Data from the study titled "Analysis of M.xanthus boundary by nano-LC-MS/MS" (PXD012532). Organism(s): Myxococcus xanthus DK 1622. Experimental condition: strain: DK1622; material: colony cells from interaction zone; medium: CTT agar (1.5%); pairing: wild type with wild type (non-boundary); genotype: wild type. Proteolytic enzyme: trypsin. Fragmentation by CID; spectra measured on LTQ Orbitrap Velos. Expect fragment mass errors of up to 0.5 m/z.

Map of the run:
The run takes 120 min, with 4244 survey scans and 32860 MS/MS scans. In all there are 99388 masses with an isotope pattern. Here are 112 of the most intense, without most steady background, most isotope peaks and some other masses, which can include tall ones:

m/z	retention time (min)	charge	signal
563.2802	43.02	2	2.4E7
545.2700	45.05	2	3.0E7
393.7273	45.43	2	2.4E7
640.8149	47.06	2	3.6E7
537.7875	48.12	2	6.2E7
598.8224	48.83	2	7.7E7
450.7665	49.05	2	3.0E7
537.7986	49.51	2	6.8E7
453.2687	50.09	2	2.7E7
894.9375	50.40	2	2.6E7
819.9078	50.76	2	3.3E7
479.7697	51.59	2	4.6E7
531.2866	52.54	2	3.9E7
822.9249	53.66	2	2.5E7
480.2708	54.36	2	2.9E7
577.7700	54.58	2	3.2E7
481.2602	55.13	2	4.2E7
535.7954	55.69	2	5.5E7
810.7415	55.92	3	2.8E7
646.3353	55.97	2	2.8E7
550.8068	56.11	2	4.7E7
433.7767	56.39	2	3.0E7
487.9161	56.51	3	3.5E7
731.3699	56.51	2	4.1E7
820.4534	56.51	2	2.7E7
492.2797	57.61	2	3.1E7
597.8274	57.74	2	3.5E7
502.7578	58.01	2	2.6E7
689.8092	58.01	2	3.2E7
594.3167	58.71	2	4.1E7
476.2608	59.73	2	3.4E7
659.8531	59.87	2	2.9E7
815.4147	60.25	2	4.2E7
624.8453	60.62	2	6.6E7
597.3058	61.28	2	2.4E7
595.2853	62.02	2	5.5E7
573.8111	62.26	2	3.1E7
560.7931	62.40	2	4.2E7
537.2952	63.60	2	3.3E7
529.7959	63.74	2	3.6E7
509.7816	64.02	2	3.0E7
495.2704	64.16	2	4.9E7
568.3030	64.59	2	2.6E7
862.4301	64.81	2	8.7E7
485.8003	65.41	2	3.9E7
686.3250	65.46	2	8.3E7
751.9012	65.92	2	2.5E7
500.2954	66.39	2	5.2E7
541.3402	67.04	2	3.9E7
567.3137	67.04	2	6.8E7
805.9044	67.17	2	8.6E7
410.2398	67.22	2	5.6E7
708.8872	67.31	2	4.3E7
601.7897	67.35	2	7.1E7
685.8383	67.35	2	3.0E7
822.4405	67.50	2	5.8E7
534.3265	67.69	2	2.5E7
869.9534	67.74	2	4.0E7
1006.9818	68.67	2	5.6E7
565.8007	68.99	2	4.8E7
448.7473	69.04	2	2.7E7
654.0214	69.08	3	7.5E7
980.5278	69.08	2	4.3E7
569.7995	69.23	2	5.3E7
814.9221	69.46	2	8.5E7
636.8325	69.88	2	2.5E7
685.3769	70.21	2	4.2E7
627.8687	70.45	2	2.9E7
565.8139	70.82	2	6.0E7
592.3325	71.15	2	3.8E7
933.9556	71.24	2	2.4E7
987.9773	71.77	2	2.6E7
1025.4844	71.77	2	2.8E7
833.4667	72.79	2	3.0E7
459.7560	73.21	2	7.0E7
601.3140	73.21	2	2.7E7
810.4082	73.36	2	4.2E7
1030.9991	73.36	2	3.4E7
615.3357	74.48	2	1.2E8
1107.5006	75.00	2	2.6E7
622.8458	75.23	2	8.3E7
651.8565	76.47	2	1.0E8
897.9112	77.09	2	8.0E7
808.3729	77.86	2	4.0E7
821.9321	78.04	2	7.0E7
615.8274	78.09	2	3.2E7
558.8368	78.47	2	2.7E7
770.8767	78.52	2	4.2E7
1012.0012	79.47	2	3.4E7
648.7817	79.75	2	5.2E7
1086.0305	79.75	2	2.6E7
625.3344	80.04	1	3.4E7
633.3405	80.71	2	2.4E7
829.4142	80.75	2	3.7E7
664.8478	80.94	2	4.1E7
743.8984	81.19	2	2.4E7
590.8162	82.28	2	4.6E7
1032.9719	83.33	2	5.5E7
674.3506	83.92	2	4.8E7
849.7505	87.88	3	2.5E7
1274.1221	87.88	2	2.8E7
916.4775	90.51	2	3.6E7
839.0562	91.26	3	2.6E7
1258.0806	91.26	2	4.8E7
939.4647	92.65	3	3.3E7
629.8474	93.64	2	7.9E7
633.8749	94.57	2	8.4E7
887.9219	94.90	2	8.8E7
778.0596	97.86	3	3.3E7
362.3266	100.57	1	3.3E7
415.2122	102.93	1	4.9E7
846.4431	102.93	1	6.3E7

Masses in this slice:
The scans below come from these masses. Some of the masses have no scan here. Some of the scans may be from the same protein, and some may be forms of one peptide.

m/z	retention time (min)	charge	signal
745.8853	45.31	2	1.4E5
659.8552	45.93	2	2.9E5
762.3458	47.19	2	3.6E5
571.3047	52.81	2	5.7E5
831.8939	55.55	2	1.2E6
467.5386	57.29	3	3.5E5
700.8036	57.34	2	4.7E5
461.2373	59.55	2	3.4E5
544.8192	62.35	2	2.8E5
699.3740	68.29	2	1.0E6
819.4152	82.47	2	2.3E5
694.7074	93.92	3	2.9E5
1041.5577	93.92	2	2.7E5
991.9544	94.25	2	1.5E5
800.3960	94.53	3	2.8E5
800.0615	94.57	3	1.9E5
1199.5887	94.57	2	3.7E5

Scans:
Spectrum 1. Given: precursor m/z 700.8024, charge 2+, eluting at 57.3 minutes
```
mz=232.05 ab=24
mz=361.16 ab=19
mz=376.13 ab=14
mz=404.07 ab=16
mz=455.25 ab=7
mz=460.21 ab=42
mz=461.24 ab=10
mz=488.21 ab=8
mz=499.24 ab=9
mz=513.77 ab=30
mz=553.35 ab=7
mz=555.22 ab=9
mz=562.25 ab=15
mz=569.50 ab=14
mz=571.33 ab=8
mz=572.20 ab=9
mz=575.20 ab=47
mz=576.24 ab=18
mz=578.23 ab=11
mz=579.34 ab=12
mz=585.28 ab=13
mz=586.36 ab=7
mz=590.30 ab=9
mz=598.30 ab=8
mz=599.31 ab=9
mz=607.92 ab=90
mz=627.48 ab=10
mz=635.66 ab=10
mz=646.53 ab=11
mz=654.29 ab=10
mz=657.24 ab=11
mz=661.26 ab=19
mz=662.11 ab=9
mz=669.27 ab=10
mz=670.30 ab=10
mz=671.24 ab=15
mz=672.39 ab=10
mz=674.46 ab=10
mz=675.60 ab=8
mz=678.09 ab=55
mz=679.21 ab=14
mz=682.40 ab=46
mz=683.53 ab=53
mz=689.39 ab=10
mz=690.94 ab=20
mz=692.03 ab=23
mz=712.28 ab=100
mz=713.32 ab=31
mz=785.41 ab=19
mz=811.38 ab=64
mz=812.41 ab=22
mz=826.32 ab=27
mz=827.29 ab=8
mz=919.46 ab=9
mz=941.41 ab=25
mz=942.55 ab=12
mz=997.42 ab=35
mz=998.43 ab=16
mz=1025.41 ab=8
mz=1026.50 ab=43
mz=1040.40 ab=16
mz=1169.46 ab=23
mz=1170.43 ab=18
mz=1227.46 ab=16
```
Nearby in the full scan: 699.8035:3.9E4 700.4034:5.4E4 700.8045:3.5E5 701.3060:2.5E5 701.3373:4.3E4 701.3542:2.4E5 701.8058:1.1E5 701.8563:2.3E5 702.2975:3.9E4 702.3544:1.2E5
Interpreted peaks:
ion	m/z
y2+	232.05
y3+	361.16
a4+	376.13
b4+	404.07
y4+	460.21
y4+ isotope	461.24
y8++	499.24
a5+	562.25
b5-H2O+	572.20
y5+	575.20
y5+ isotope	576.24
y9++	579.34
b5+	590.30
y10++	607.92
a6+	661.26
b6-H2O+	671.24
precursor-H2O++	692.03
y6+	712.28
y6+ isotope	713.32
y7+	811.38
y7+ isotope	812.41
b7+	826.32
b7+ isotope	827.29
b8+	941.41
b8+ isotope	942.55
y8+	997.42
y8+ isotope	998.43
b9+	1040.40
b10+	1169.46
b10+ isotope	1170.43
Match: GEGC(cam)WVHDVEGR
How sure: 0.99

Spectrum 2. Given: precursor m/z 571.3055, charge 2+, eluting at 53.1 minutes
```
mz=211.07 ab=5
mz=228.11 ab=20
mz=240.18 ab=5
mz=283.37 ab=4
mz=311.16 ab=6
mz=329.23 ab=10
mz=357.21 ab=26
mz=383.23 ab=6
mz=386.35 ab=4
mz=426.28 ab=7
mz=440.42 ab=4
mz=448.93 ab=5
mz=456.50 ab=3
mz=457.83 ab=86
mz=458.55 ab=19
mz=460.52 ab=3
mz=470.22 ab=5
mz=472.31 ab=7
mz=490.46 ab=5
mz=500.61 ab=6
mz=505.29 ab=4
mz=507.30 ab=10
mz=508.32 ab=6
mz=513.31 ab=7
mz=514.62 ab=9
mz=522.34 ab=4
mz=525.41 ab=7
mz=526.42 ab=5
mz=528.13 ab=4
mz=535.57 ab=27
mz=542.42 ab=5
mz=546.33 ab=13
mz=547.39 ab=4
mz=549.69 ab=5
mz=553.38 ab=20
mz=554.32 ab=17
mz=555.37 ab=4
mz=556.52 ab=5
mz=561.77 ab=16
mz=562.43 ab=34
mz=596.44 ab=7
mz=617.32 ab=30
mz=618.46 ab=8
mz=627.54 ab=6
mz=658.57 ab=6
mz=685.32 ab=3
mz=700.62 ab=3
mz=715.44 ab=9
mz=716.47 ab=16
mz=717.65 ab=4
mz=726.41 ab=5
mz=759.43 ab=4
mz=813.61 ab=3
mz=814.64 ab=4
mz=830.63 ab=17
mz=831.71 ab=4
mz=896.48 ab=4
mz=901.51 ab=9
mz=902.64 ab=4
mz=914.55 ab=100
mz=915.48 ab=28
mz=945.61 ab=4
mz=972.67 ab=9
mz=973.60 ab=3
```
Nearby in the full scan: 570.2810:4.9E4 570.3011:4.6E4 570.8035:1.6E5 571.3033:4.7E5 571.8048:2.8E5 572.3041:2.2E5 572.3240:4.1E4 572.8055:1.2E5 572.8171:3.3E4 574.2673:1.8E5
Interpreted peaks: nothing assigned
Match: no peptide assigned

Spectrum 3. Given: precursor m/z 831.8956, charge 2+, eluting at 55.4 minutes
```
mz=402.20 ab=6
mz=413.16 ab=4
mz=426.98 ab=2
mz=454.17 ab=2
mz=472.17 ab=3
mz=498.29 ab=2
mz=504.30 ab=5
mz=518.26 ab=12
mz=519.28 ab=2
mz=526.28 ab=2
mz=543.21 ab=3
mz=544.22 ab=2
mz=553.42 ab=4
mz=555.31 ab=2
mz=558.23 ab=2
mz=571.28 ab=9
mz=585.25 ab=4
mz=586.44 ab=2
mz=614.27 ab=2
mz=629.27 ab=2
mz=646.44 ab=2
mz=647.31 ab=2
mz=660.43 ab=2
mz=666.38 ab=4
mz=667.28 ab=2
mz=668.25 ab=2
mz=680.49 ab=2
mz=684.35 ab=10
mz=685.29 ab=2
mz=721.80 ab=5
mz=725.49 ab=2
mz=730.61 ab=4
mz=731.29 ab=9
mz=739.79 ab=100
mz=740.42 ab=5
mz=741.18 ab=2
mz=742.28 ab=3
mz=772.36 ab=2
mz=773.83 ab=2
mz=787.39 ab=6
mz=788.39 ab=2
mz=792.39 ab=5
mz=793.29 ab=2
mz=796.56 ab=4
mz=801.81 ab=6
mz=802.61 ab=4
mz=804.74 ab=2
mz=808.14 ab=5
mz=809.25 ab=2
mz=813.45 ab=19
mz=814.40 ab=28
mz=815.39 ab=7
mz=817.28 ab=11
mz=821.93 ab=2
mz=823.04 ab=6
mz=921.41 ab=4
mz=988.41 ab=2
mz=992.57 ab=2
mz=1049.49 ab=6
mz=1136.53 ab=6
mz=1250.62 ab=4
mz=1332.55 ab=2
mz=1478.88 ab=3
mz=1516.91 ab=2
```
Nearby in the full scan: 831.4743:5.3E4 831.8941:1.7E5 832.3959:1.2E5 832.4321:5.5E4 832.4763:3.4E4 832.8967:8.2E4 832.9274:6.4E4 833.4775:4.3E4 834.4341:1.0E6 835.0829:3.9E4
Interpreted peaks:
ion	m/z
b4+	413.16
y5-H2O+	543.21
b6+	614.27
y14-H2O++ or y14-NH3++	731.29
y14++	739.79
b8+	742.28
y15-H2O++	787.39
y7+	792.39
y7+ isotope	793.29
y15++	796.56
precursor-H2O++	823.04
y8+	921.41
y10+	1049.49
y11+	1136.53
y12+	1250.62
b13+	1332.55
Match: ALPMNSGAEAC(cam)ETAIK
How sure: 0.99

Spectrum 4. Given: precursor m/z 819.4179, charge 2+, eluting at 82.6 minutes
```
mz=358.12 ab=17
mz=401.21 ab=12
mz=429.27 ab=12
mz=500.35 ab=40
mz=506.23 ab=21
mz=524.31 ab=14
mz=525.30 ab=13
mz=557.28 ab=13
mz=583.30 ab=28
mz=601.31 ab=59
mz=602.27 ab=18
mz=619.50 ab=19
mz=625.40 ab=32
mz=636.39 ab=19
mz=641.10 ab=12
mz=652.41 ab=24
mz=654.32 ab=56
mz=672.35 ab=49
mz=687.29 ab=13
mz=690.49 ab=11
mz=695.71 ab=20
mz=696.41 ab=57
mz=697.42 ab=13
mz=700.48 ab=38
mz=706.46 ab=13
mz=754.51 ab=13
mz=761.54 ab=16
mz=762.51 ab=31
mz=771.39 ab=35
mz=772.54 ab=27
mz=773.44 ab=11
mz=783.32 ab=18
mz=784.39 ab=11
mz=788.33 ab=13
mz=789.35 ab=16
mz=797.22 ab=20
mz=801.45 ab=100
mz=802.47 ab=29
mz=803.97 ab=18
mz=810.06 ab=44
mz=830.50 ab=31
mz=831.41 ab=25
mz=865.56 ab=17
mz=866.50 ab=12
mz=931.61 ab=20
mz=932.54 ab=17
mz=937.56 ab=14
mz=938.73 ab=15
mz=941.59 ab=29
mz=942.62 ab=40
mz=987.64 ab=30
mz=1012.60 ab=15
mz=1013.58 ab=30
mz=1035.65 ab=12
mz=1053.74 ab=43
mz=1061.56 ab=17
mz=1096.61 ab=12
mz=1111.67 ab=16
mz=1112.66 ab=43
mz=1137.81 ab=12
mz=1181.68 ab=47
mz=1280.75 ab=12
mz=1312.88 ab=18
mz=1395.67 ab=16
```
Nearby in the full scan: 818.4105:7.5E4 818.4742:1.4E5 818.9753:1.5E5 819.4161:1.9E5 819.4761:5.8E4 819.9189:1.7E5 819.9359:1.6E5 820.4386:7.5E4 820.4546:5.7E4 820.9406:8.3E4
Interpreted peaks:
ion	m/z
b3+	358.12
a4+	429.27
y4+	524.31
a5+	557.28
y5+	625.40
y11++	641.10
y6+	696.41
y6+ isotope	697.42
b6+	700.48
y8+	938.73
b8+	942.62
b9+	1013.58
y9-H2O+	1035.65
y9+	1053.74
b10-H2O+	1096.61
y10+	1181.68
y11+	1280.75
y12+	1395.67
Match: LEDVQDEIATTLYK
How sure: 0.99

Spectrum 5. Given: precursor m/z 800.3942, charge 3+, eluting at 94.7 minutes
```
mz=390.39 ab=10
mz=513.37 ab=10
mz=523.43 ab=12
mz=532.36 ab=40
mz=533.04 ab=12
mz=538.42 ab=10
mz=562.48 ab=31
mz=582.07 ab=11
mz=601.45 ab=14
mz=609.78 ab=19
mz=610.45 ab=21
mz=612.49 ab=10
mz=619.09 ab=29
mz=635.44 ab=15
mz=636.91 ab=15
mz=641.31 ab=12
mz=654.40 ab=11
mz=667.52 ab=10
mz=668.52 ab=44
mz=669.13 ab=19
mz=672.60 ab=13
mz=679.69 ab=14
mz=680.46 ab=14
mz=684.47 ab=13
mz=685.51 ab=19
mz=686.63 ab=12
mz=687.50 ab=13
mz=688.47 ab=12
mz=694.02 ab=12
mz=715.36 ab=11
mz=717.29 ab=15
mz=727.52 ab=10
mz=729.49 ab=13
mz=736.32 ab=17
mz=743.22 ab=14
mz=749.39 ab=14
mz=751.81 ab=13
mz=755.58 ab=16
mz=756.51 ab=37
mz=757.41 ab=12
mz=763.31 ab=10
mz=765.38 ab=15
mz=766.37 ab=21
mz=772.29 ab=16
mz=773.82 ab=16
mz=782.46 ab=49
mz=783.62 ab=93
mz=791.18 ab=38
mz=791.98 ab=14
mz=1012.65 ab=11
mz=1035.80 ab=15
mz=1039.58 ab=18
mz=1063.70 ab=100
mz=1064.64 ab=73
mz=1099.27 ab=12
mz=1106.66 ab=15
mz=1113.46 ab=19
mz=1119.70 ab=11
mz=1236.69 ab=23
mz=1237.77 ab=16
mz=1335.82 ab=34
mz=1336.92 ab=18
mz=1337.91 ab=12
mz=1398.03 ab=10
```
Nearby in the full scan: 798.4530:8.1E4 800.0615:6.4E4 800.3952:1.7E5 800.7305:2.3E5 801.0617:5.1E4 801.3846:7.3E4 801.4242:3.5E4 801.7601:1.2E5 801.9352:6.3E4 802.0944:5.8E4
Interpreted peaks:
ion	m/z
b4+	390.39
y9++	532.36
y10++	582.07
b12++	619.09
b13++	668.52
y13++	755.58
y9+	1063.70
y9+ isotope	1064.64
b12+	1236.69
b12+ isotope	1237.77
b13+	1335.82
b13+ isotope	1336.92
Match: QGFGPFTPGFTVVPYDDVEAVR at M+1
How sure: 0.55
Alternative assignments: Q(deam)GFGPFTPGFTVVPYDDVEAVR (0.10)

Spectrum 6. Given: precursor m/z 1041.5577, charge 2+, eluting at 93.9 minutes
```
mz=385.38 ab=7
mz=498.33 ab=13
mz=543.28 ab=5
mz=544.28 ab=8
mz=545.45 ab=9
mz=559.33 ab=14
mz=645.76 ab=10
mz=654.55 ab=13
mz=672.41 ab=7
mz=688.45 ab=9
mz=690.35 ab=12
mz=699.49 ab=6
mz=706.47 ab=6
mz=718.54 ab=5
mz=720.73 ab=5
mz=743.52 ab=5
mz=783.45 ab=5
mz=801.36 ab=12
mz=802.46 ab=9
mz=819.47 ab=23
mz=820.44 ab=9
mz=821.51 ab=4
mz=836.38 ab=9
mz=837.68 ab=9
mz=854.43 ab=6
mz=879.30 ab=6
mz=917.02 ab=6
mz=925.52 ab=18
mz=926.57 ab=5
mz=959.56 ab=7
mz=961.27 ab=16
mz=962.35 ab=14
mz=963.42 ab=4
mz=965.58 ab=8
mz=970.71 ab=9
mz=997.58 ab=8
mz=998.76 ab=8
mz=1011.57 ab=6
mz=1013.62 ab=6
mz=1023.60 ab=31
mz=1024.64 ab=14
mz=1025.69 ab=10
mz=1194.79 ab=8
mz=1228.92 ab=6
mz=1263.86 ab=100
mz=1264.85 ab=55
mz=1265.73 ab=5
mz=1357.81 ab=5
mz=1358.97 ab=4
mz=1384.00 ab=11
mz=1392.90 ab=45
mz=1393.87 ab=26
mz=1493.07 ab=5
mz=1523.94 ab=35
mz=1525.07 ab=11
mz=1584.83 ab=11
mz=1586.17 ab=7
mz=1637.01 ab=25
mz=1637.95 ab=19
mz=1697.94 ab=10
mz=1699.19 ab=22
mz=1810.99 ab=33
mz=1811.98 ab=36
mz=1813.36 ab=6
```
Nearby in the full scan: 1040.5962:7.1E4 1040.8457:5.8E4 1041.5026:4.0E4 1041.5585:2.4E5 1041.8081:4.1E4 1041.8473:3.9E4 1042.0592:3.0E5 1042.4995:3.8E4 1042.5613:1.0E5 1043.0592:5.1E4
Interpreted peaks:
ion	m/z
y3+	385.38
y4+	498.33
b5+	559.33
y6+	654.55
b6-H2O+	672.41
b6+	690.35
b7-H2O+	801.36
b7+	819.47
b7+ isotope	820.44
y9+	925.52
y9+ isotope	926.57
b9-H2O+	1011.57
y12+	1263.86
y12+ isotope	1264.85
b12+	1357.81
b12+ isotope	1358.97
y13+	1392.90
y13+ isotope	1393.87
y14+	1523.94
y14+ isotope	1525.07
b15+	1584.83
y15+	1637.01
y15+ isotope	1637.95
b16+	1697.94
b17+	1810.99
b17+ isotope	1811.98
Match: TC(cam)AILMEPIQAEAGVLIPR
How sure: 0.50
Alternative assignments: TC(cam)ALLMEPIQAEAGVLIPR (0.50)

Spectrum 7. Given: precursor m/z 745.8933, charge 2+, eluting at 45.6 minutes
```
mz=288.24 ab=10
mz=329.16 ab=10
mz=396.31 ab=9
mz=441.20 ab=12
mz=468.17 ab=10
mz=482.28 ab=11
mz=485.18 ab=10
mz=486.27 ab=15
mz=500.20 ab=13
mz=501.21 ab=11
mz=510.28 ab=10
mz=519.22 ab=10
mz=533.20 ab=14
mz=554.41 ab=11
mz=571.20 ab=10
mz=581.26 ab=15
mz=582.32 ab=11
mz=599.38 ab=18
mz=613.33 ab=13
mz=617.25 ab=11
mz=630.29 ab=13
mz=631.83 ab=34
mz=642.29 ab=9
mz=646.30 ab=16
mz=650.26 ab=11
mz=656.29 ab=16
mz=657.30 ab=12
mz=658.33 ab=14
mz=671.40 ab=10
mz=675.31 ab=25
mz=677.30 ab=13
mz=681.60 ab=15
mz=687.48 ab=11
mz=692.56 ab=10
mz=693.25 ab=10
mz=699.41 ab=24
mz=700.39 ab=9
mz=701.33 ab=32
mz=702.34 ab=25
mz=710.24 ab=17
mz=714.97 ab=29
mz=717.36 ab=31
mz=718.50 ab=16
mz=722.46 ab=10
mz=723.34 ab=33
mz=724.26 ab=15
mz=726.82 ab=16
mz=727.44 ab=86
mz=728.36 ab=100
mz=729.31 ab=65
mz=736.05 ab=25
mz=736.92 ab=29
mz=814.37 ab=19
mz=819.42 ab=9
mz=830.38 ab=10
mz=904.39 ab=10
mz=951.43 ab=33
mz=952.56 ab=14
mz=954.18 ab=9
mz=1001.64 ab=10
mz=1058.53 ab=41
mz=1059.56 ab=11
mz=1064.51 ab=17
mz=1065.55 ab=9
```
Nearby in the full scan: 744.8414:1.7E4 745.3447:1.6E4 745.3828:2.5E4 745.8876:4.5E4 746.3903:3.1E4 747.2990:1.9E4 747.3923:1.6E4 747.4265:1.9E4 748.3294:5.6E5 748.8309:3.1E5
Interpreted peaks:
ion	m/z
y3+	329.16
y5-H2O+	482.28
y5+	500.20
y12++	631.83
b6+	677.30
y7+	699.41
y7+ isotope	700.39
precursor-H2O++	736.92
y8+	814.37
y9+	951.43
y9+ isotope	952.56
y10+	1064.51
y10+ isotope	1065.55
Match: VEVVLHDAQGNPGR
How sure: 0.99

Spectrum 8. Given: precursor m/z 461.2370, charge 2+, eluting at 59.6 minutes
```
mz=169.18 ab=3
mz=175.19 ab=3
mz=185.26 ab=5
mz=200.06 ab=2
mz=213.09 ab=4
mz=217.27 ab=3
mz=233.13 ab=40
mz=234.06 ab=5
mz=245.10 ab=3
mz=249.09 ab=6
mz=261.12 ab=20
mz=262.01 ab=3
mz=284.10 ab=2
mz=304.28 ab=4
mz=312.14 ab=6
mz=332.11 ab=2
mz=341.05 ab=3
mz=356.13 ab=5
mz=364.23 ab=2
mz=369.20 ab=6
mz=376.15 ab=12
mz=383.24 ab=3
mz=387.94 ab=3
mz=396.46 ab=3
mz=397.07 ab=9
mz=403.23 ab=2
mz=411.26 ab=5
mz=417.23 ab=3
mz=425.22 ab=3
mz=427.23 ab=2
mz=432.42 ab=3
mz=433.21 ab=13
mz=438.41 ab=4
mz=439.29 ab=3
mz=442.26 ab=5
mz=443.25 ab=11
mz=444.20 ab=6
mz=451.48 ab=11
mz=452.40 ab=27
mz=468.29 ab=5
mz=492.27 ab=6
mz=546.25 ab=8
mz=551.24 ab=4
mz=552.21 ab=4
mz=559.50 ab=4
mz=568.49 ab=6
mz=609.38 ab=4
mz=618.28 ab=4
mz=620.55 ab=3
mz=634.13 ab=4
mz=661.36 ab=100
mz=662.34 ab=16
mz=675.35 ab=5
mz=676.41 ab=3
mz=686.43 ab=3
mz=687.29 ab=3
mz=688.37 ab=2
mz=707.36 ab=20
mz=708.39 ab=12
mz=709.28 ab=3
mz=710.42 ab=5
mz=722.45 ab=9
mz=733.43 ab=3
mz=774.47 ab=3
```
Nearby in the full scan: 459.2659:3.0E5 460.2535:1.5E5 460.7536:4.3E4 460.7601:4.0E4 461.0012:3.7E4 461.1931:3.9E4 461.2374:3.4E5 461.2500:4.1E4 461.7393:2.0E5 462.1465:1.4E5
Interpreted peaks:
ion	m/z
y1+	175.19
a2+	233.13
b2+	261.12
y2+	304.28
b3+	376.15
y3+	433.21
precursor-H2O++	452.40
y4+	546.25
b5+	618.28
y5+	661.36
y5+ isotope	662.34
Match: FIDLEER
How sure: 0.99

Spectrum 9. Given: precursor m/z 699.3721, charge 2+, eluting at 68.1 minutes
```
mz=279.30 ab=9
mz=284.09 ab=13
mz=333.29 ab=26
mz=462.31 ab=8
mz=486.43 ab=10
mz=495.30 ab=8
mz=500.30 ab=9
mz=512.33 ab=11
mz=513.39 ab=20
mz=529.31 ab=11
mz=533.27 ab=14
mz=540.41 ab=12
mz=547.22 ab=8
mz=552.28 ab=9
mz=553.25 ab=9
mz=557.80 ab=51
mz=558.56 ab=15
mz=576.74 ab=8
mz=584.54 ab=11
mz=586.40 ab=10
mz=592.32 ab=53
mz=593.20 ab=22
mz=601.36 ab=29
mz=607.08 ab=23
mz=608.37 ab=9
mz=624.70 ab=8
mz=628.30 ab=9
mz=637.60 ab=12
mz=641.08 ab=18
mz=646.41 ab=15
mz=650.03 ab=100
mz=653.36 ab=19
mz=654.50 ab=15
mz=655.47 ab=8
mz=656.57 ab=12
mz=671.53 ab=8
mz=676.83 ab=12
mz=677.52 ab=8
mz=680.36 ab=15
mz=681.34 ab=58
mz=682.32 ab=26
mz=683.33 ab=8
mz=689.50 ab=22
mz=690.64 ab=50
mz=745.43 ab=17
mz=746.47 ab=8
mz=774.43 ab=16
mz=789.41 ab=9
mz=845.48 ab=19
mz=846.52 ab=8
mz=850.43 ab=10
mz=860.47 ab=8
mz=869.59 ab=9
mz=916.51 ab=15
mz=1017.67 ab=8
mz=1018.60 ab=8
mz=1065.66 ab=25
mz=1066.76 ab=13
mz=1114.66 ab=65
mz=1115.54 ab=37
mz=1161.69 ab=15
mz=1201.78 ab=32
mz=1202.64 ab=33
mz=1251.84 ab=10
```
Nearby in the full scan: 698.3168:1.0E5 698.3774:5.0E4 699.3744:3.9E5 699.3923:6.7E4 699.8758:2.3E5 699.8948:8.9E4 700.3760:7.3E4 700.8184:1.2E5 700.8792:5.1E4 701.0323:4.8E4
Interpreted peaks:
ion	m/z
b3+	284.09
y2+	333.29
y3+	462.31
y4+	533.27
b6+	553.25
y10++	557.80
y11-H2O++	592.32
y11++	601.36
y5+	646.41
y12++	650.03
precursor-H2O++	690.64
y6+	774.43
y7+	845.48
y7+ isotope	846.52
y8+	916.51
y9+	1017.67
b11+	1065.66
b11+ isotope	1066.76
y10+	1114.66
y10+ isotope	1115.54
y11+	1201.78
b12+	1251.84
Match: VPSPTAAQLAEWK
How sure: 0.99

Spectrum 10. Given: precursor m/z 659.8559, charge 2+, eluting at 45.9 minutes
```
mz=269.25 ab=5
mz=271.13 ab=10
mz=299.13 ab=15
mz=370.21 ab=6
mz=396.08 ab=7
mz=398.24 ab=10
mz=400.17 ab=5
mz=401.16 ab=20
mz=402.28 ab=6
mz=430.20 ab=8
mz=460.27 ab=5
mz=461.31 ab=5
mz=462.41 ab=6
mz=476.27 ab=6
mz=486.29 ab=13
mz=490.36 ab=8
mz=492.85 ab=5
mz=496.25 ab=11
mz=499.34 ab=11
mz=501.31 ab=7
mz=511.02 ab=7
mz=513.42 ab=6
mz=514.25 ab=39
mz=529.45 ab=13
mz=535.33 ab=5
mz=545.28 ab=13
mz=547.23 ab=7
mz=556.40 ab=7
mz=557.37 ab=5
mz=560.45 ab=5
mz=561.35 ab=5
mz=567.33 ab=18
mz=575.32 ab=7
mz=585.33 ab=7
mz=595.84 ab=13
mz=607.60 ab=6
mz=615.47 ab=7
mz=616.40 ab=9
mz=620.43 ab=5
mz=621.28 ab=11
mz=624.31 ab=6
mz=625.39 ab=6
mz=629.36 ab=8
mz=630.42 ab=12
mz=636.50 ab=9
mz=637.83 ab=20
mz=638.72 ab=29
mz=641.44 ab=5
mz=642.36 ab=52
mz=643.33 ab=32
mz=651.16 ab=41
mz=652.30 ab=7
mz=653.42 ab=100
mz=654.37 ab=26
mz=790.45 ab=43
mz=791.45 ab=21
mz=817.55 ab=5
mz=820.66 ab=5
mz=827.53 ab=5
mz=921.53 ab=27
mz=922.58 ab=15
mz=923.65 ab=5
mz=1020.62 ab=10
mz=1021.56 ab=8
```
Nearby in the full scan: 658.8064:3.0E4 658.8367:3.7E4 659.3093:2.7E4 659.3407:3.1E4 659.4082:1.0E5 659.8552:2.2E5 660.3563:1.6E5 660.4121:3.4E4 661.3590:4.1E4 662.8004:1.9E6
Interpreted peaks:
ion	m/z
a4+ or y2-H2O+	271.13
b4+	299.13
a5+	370.21
b5+	398.24
y3+	402.28
y4+	499.34
a6+	501.31
b6+	529.45
y5+	556.40
y10++	560.45
y11++	595.84
precursor-H2O++	651.16
y6+	653.42
y6+ isotope	654.37
y7+	790.45
y7+ isotope	791.45
y8+	921.53
y8+ isotope	922.58
y9+	1020.62
y9+ isotope	1021.56
Match: AGAVVMHPGPINR
How sure: 0.99

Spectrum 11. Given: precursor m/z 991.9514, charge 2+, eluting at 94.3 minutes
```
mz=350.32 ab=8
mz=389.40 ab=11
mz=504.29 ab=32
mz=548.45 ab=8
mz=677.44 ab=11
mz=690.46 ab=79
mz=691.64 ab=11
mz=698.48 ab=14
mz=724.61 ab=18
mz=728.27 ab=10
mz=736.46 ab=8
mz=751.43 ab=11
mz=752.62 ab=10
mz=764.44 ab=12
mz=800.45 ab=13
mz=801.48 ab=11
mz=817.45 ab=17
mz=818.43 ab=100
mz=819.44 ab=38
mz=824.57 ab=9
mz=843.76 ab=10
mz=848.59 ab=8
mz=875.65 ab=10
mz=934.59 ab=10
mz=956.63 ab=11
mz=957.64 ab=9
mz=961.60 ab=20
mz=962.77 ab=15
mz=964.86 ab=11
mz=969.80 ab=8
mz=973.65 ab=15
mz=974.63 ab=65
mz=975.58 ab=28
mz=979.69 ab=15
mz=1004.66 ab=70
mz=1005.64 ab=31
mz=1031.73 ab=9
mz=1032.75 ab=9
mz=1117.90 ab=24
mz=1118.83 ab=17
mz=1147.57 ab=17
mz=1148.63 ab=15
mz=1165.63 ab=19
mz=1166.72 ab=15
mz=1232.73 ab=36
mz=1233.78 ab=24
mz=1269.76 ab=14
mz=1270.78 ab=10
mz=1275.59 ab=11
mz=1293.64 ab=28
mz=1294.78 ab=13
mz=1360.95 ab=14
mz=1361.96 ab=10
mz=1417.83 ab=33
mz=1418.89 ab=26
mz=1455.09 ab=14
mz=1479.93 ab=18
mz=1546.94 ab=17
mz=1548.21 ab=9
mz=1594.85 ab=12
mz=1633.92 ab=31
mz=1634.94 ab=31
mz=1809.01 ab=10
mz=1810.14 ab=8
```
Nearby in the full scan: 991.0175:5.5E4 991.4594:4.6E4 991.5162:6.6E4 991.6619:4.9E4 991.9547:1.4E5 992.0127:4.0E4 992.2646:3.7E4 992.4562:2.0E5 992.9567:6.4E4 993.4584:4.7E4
Interpreted peaks:
ion	m/z
b2+	350.32
y3+	389.40
y4+	504.29
b4-H2O+	548.45
y5+	690.46
y5+ isotope	691.64
b6+	751.43
y6-H2O+	800.45
y13++	817.45
y6+	818.43
y6+ isotope	819.44
b8-H2O+	961.60
b8-H2O+ isotope	962.77
b8+	979.69
y7+	1004.66
y7+ isotope	1005.64
b9-H2O+	1147.57
b9+	1165.63
b9+ isotope	1166.72
y9+	1232.73
y9+ isotope	1233.78
b10-H2O+	1275.59
b10+	1293.64
b10+ isotope	1294.78
y11+	1417.83
y11+ isotope	1418.89
y12+	1546.94
b12+	1594.85
y13+	1633.92
y13+ isotope	1634.94
b14+	1809.01
b14+ isotope	1810.14
Match: YWSEGQDLWQWDTLR
How sure: 0.99

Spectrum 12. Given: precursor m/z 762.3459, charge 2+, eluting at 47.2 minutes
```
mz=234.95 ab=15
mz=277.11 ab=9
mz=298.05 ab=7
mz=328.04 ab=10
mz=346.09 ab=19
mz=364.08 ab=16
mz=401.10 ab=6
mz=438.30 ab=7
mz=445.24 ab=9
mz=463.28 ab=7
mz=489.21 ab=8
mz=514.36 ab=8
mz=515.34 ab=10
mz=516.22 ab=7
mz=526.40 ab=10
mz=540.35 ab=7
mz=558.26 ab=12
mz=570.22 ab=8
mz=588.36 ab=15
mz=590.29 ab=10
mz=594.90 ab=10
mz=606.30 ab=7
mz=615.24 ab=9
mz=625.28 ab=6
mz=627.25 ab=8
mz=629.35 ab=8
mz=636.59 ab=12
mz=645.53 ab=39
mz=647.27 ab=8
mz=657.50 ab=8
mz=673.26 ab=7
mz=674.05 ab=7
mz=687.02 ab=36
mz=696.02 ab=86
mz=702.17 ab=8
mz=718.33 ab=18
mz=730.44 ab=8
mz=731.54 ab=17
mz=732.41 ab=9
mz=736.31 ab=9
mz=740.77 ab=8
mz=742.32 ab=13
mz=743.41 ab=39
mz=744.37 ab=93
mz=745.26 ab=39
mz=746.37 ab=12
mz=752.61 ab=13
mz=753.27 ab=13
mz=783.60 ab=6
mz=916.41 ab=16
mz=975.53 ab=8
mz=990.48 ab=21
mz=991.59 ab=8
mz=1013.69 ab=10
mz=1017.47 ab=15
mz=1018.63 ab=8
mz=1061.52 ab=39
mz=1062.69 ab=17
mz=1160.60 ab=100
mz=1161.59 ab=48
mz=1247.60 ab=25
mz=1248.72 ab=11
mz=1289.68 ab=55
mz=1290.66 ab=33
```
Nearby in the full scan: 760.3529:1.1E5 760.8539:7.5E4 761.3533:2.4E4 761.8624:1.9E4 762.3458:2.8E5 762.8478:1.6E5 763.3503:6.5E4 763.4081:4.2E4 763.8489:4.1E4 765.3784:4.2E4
Interpreted peaks:
ion	m/z
b2+	277.11
y3-H2O+	346.09
y3+	364.08
y4-H2O+	445.24
y4+	463.28
b4-H2O+	489.21
b5-H2O+	590.29
b11++	645.53
b12++	696.02
y7-H2O+	742.32
precursor-H2O++	753.27
y8+	916.41
b8+	990.48
b8+ isotope	991.59
y9+	1017.47
y9+ isotope	1018.63
b9+	1061.52
b9+ isotope	1062.69
b10+	1160.60
b10+ isotope	1161.59
y11+	1247.60
y11+ isotope	1248.72
b11+	1289.68
b11+ isotope	1290.66
Match: FETETRPEAVETD
How sure: 0.99

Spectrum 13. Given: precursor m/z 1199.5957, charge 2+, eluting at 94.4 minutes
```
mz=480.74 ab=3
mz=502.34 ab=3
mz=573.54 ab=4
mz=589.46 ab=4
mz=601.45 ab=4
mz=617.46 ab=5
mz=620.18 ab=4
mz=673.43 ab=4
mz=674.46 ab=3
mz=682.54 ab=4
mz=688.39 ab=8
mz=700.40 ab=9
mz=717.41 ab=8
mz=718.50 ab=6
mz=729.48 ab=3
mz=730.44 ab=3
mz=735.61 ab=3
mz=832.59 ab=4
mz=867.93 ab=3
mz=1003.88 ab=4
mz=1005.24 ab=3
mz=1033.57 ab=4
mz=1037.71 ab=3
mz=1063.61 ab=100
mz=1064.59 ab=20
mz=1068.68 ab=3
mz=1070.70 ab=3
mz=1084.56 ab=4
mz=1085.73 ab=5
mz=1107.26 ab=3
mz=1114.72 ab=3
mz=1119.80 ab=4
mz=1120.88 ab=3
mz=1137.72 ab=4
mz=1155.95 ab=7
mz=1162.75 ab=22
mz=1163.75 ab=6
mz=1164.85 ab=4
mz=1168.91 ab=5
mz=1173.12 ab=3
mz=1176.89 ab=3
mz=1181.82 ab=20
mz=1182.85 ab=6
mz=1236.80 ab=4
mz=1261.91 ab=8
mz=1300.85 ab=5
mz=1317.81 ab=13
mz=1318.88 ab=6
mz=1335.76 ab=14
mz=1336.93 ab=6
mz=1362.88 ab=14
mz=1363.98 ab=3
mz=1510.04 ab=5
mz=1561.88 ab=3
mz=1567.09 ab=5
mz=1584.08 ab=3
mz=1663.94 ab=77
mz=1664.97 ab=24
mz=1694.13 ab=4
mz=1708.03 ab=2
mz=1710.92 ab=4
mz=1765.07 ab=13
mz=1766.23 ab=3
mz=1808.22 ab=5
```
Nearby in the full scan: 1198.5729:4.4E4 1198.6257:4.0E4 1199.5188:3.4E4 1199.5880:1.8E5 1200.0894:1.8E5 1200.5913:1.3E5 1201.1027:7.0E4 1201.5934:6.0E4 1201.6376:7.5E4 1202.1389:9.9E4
Interpreted peaks:
ion	m/z
y5+	573.54
b6-NH3+	617.46
y6+	688.39
b7-H2O+	717.41
b7+	735.61
b8+	832.59
y18++	1005.24
y9+	1063.61
y9+ isotope	1064.59
y20++	1107.26
b11-H2O+	1119.80
b11-H2O+ isotope	1120.88
b11+	1137.72
y10+	1162.75
y10+ isotope	1163.75
b12+	1236.80
y11+	1261.91
b13-H2O+	1317.81
b13+	1335.76
b13+ isotope	1336.93
y12+	1362.88
y12+ isotope	1363.98
y13+	1510.04
y14+	1567.09
y15+	1663.94
y15+ isotope	1664.97
b16+	1710.92
y16+	1765.07
y16+ isotope	1766.23
Match: QGFGPFTPGFTVVPYDDVEAVR
How sure: 0.99

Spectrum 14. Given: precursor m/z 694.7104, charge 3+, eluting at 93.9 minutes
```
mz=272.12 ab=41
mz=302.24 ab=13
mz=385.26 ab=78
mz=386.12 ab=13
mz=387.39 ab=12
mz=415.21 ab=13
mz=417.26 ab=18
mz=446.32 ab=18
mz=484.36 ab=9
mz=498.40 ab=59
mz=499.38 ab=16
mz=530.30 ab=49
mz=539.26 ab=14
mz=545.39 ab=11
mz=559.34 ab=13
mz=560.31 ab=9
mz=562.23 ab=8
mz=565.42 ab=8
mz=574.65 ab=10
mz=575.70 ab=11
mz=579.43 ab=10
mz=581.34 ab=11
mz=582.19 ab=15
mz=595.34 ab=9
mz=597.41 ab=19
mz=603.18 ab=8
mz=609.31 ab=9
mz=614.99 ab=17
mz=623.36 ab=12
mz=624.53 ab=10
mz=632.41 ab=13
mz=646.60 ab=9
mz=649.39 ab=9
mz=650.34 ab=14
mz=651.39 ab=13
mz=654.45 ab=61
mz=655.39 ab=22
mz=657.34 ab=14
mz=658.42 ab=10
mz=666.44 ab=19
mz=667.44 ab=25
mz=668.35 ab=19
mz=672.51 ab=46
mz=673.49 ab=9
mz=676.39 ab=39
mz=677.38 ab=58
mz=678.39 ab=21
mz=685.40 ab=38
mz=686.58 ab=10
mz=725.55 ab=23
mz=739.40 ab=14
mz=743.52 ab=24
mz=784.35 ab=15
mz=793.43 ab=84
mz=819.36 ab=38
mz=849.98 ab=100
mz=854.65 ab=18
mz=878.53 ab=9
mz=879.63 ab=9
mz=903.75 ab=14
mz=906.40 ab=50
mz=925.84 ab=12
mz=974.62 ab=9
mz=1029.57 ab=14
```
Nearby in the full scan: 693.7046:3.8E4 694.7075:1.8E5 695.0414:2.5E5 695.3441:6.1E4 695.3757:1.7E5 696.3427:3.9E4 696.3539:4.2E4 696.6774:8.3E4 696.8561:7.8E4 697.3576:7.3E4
Interpreted peaks:
ion	m/z
y2+	272.12
y3+	385.26
y3+ isotope	386.12
b4+	446.32
y4+	498.40
y4+ isotope	499.38
b5+	559.34
b10++ or y5-H2O+	579.43
y5+	597.41
b11++	614.99
y12++	632.41
y6+	654.45
y6+ isotope	655.39
y7+	725.55
b14++	743.52
b7+	819.36
y8+	854.65
b17++	906.40
b9+	1029.57
Match: TC(cam)AILMEPIQAEAGVLIPR
How sure: 0.50
Alternative assignments: TC(cam)ALLMEPIQAEAGVLIPR (0.50)

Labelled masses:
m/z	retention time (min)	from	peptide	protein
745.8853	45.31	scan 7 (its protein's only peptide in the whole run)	VEVVLHDAQGNPGR	treZ (rests on one peptide)
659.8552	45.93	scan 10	AGAVVMHPGPINR	pyrB
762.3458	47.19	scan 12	FETETRPEAVETD	Periplasmic chaperone PpiD (Q1D910)
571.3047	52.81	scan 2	unknown	-
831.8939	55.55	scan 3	ALPMNSGAEAC(cam)ETAIK	rocD
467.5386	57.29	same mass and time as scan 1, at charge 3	GEGC(cam)WVHDVEGR	rocD
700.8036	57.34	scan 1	GEGC(cam)WVHDVEGR	rocD
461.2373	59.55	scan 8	FIDLEER	rocD
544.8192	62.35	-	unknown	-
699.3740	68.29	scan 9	VPSPTAAQLAEWK	Periplasmic chaperone PpiD (Q1D910)
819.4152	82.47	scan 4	LEDVQDEIATTLYK	Periplasmic chaperone PpiD (Q1D910)
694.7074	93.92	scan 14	TC(cam)AILMEPIQAEAGVLIPR (I or L uncertain)	rocD
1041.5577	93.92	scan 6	TC(cam)AILMEPIQAEAGVLIPR (I or L uncertain)	rocD
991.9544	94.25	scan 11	YWSEGQDLWQWDTLR	Thioredoxin domain protein (Q1CY02)
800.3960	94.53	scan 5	QGFGPFTPGFTVVPYDDVEAVR at M+1 (uncertain)	rocD, if the peptide is right
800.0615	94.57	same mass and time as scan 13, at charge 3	QGFGPFTPGFTVVPYDDVEAVR	rocD
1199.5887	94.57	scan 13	QGFGPFTPGFTVVPYDDVEAVR	rocD

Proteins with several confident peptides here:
- Scans 1, 3, 6, 8, 13 and 14: 5 peptides of ornithine aminotransferase (rocD, Q1CVT9). These scans cover residues 15-21, 37-48, 108-123, 167-188 and 195-213 of its 406 residues. Scan 5 may belong here too.
- Scans 4, 9 and 12: 3 peptides of Periplasmic chaperone PpiD (MXAN_2644, Q1D910). These scans cover residues 210-222, 354-367 and 408-420 of its 524 residues.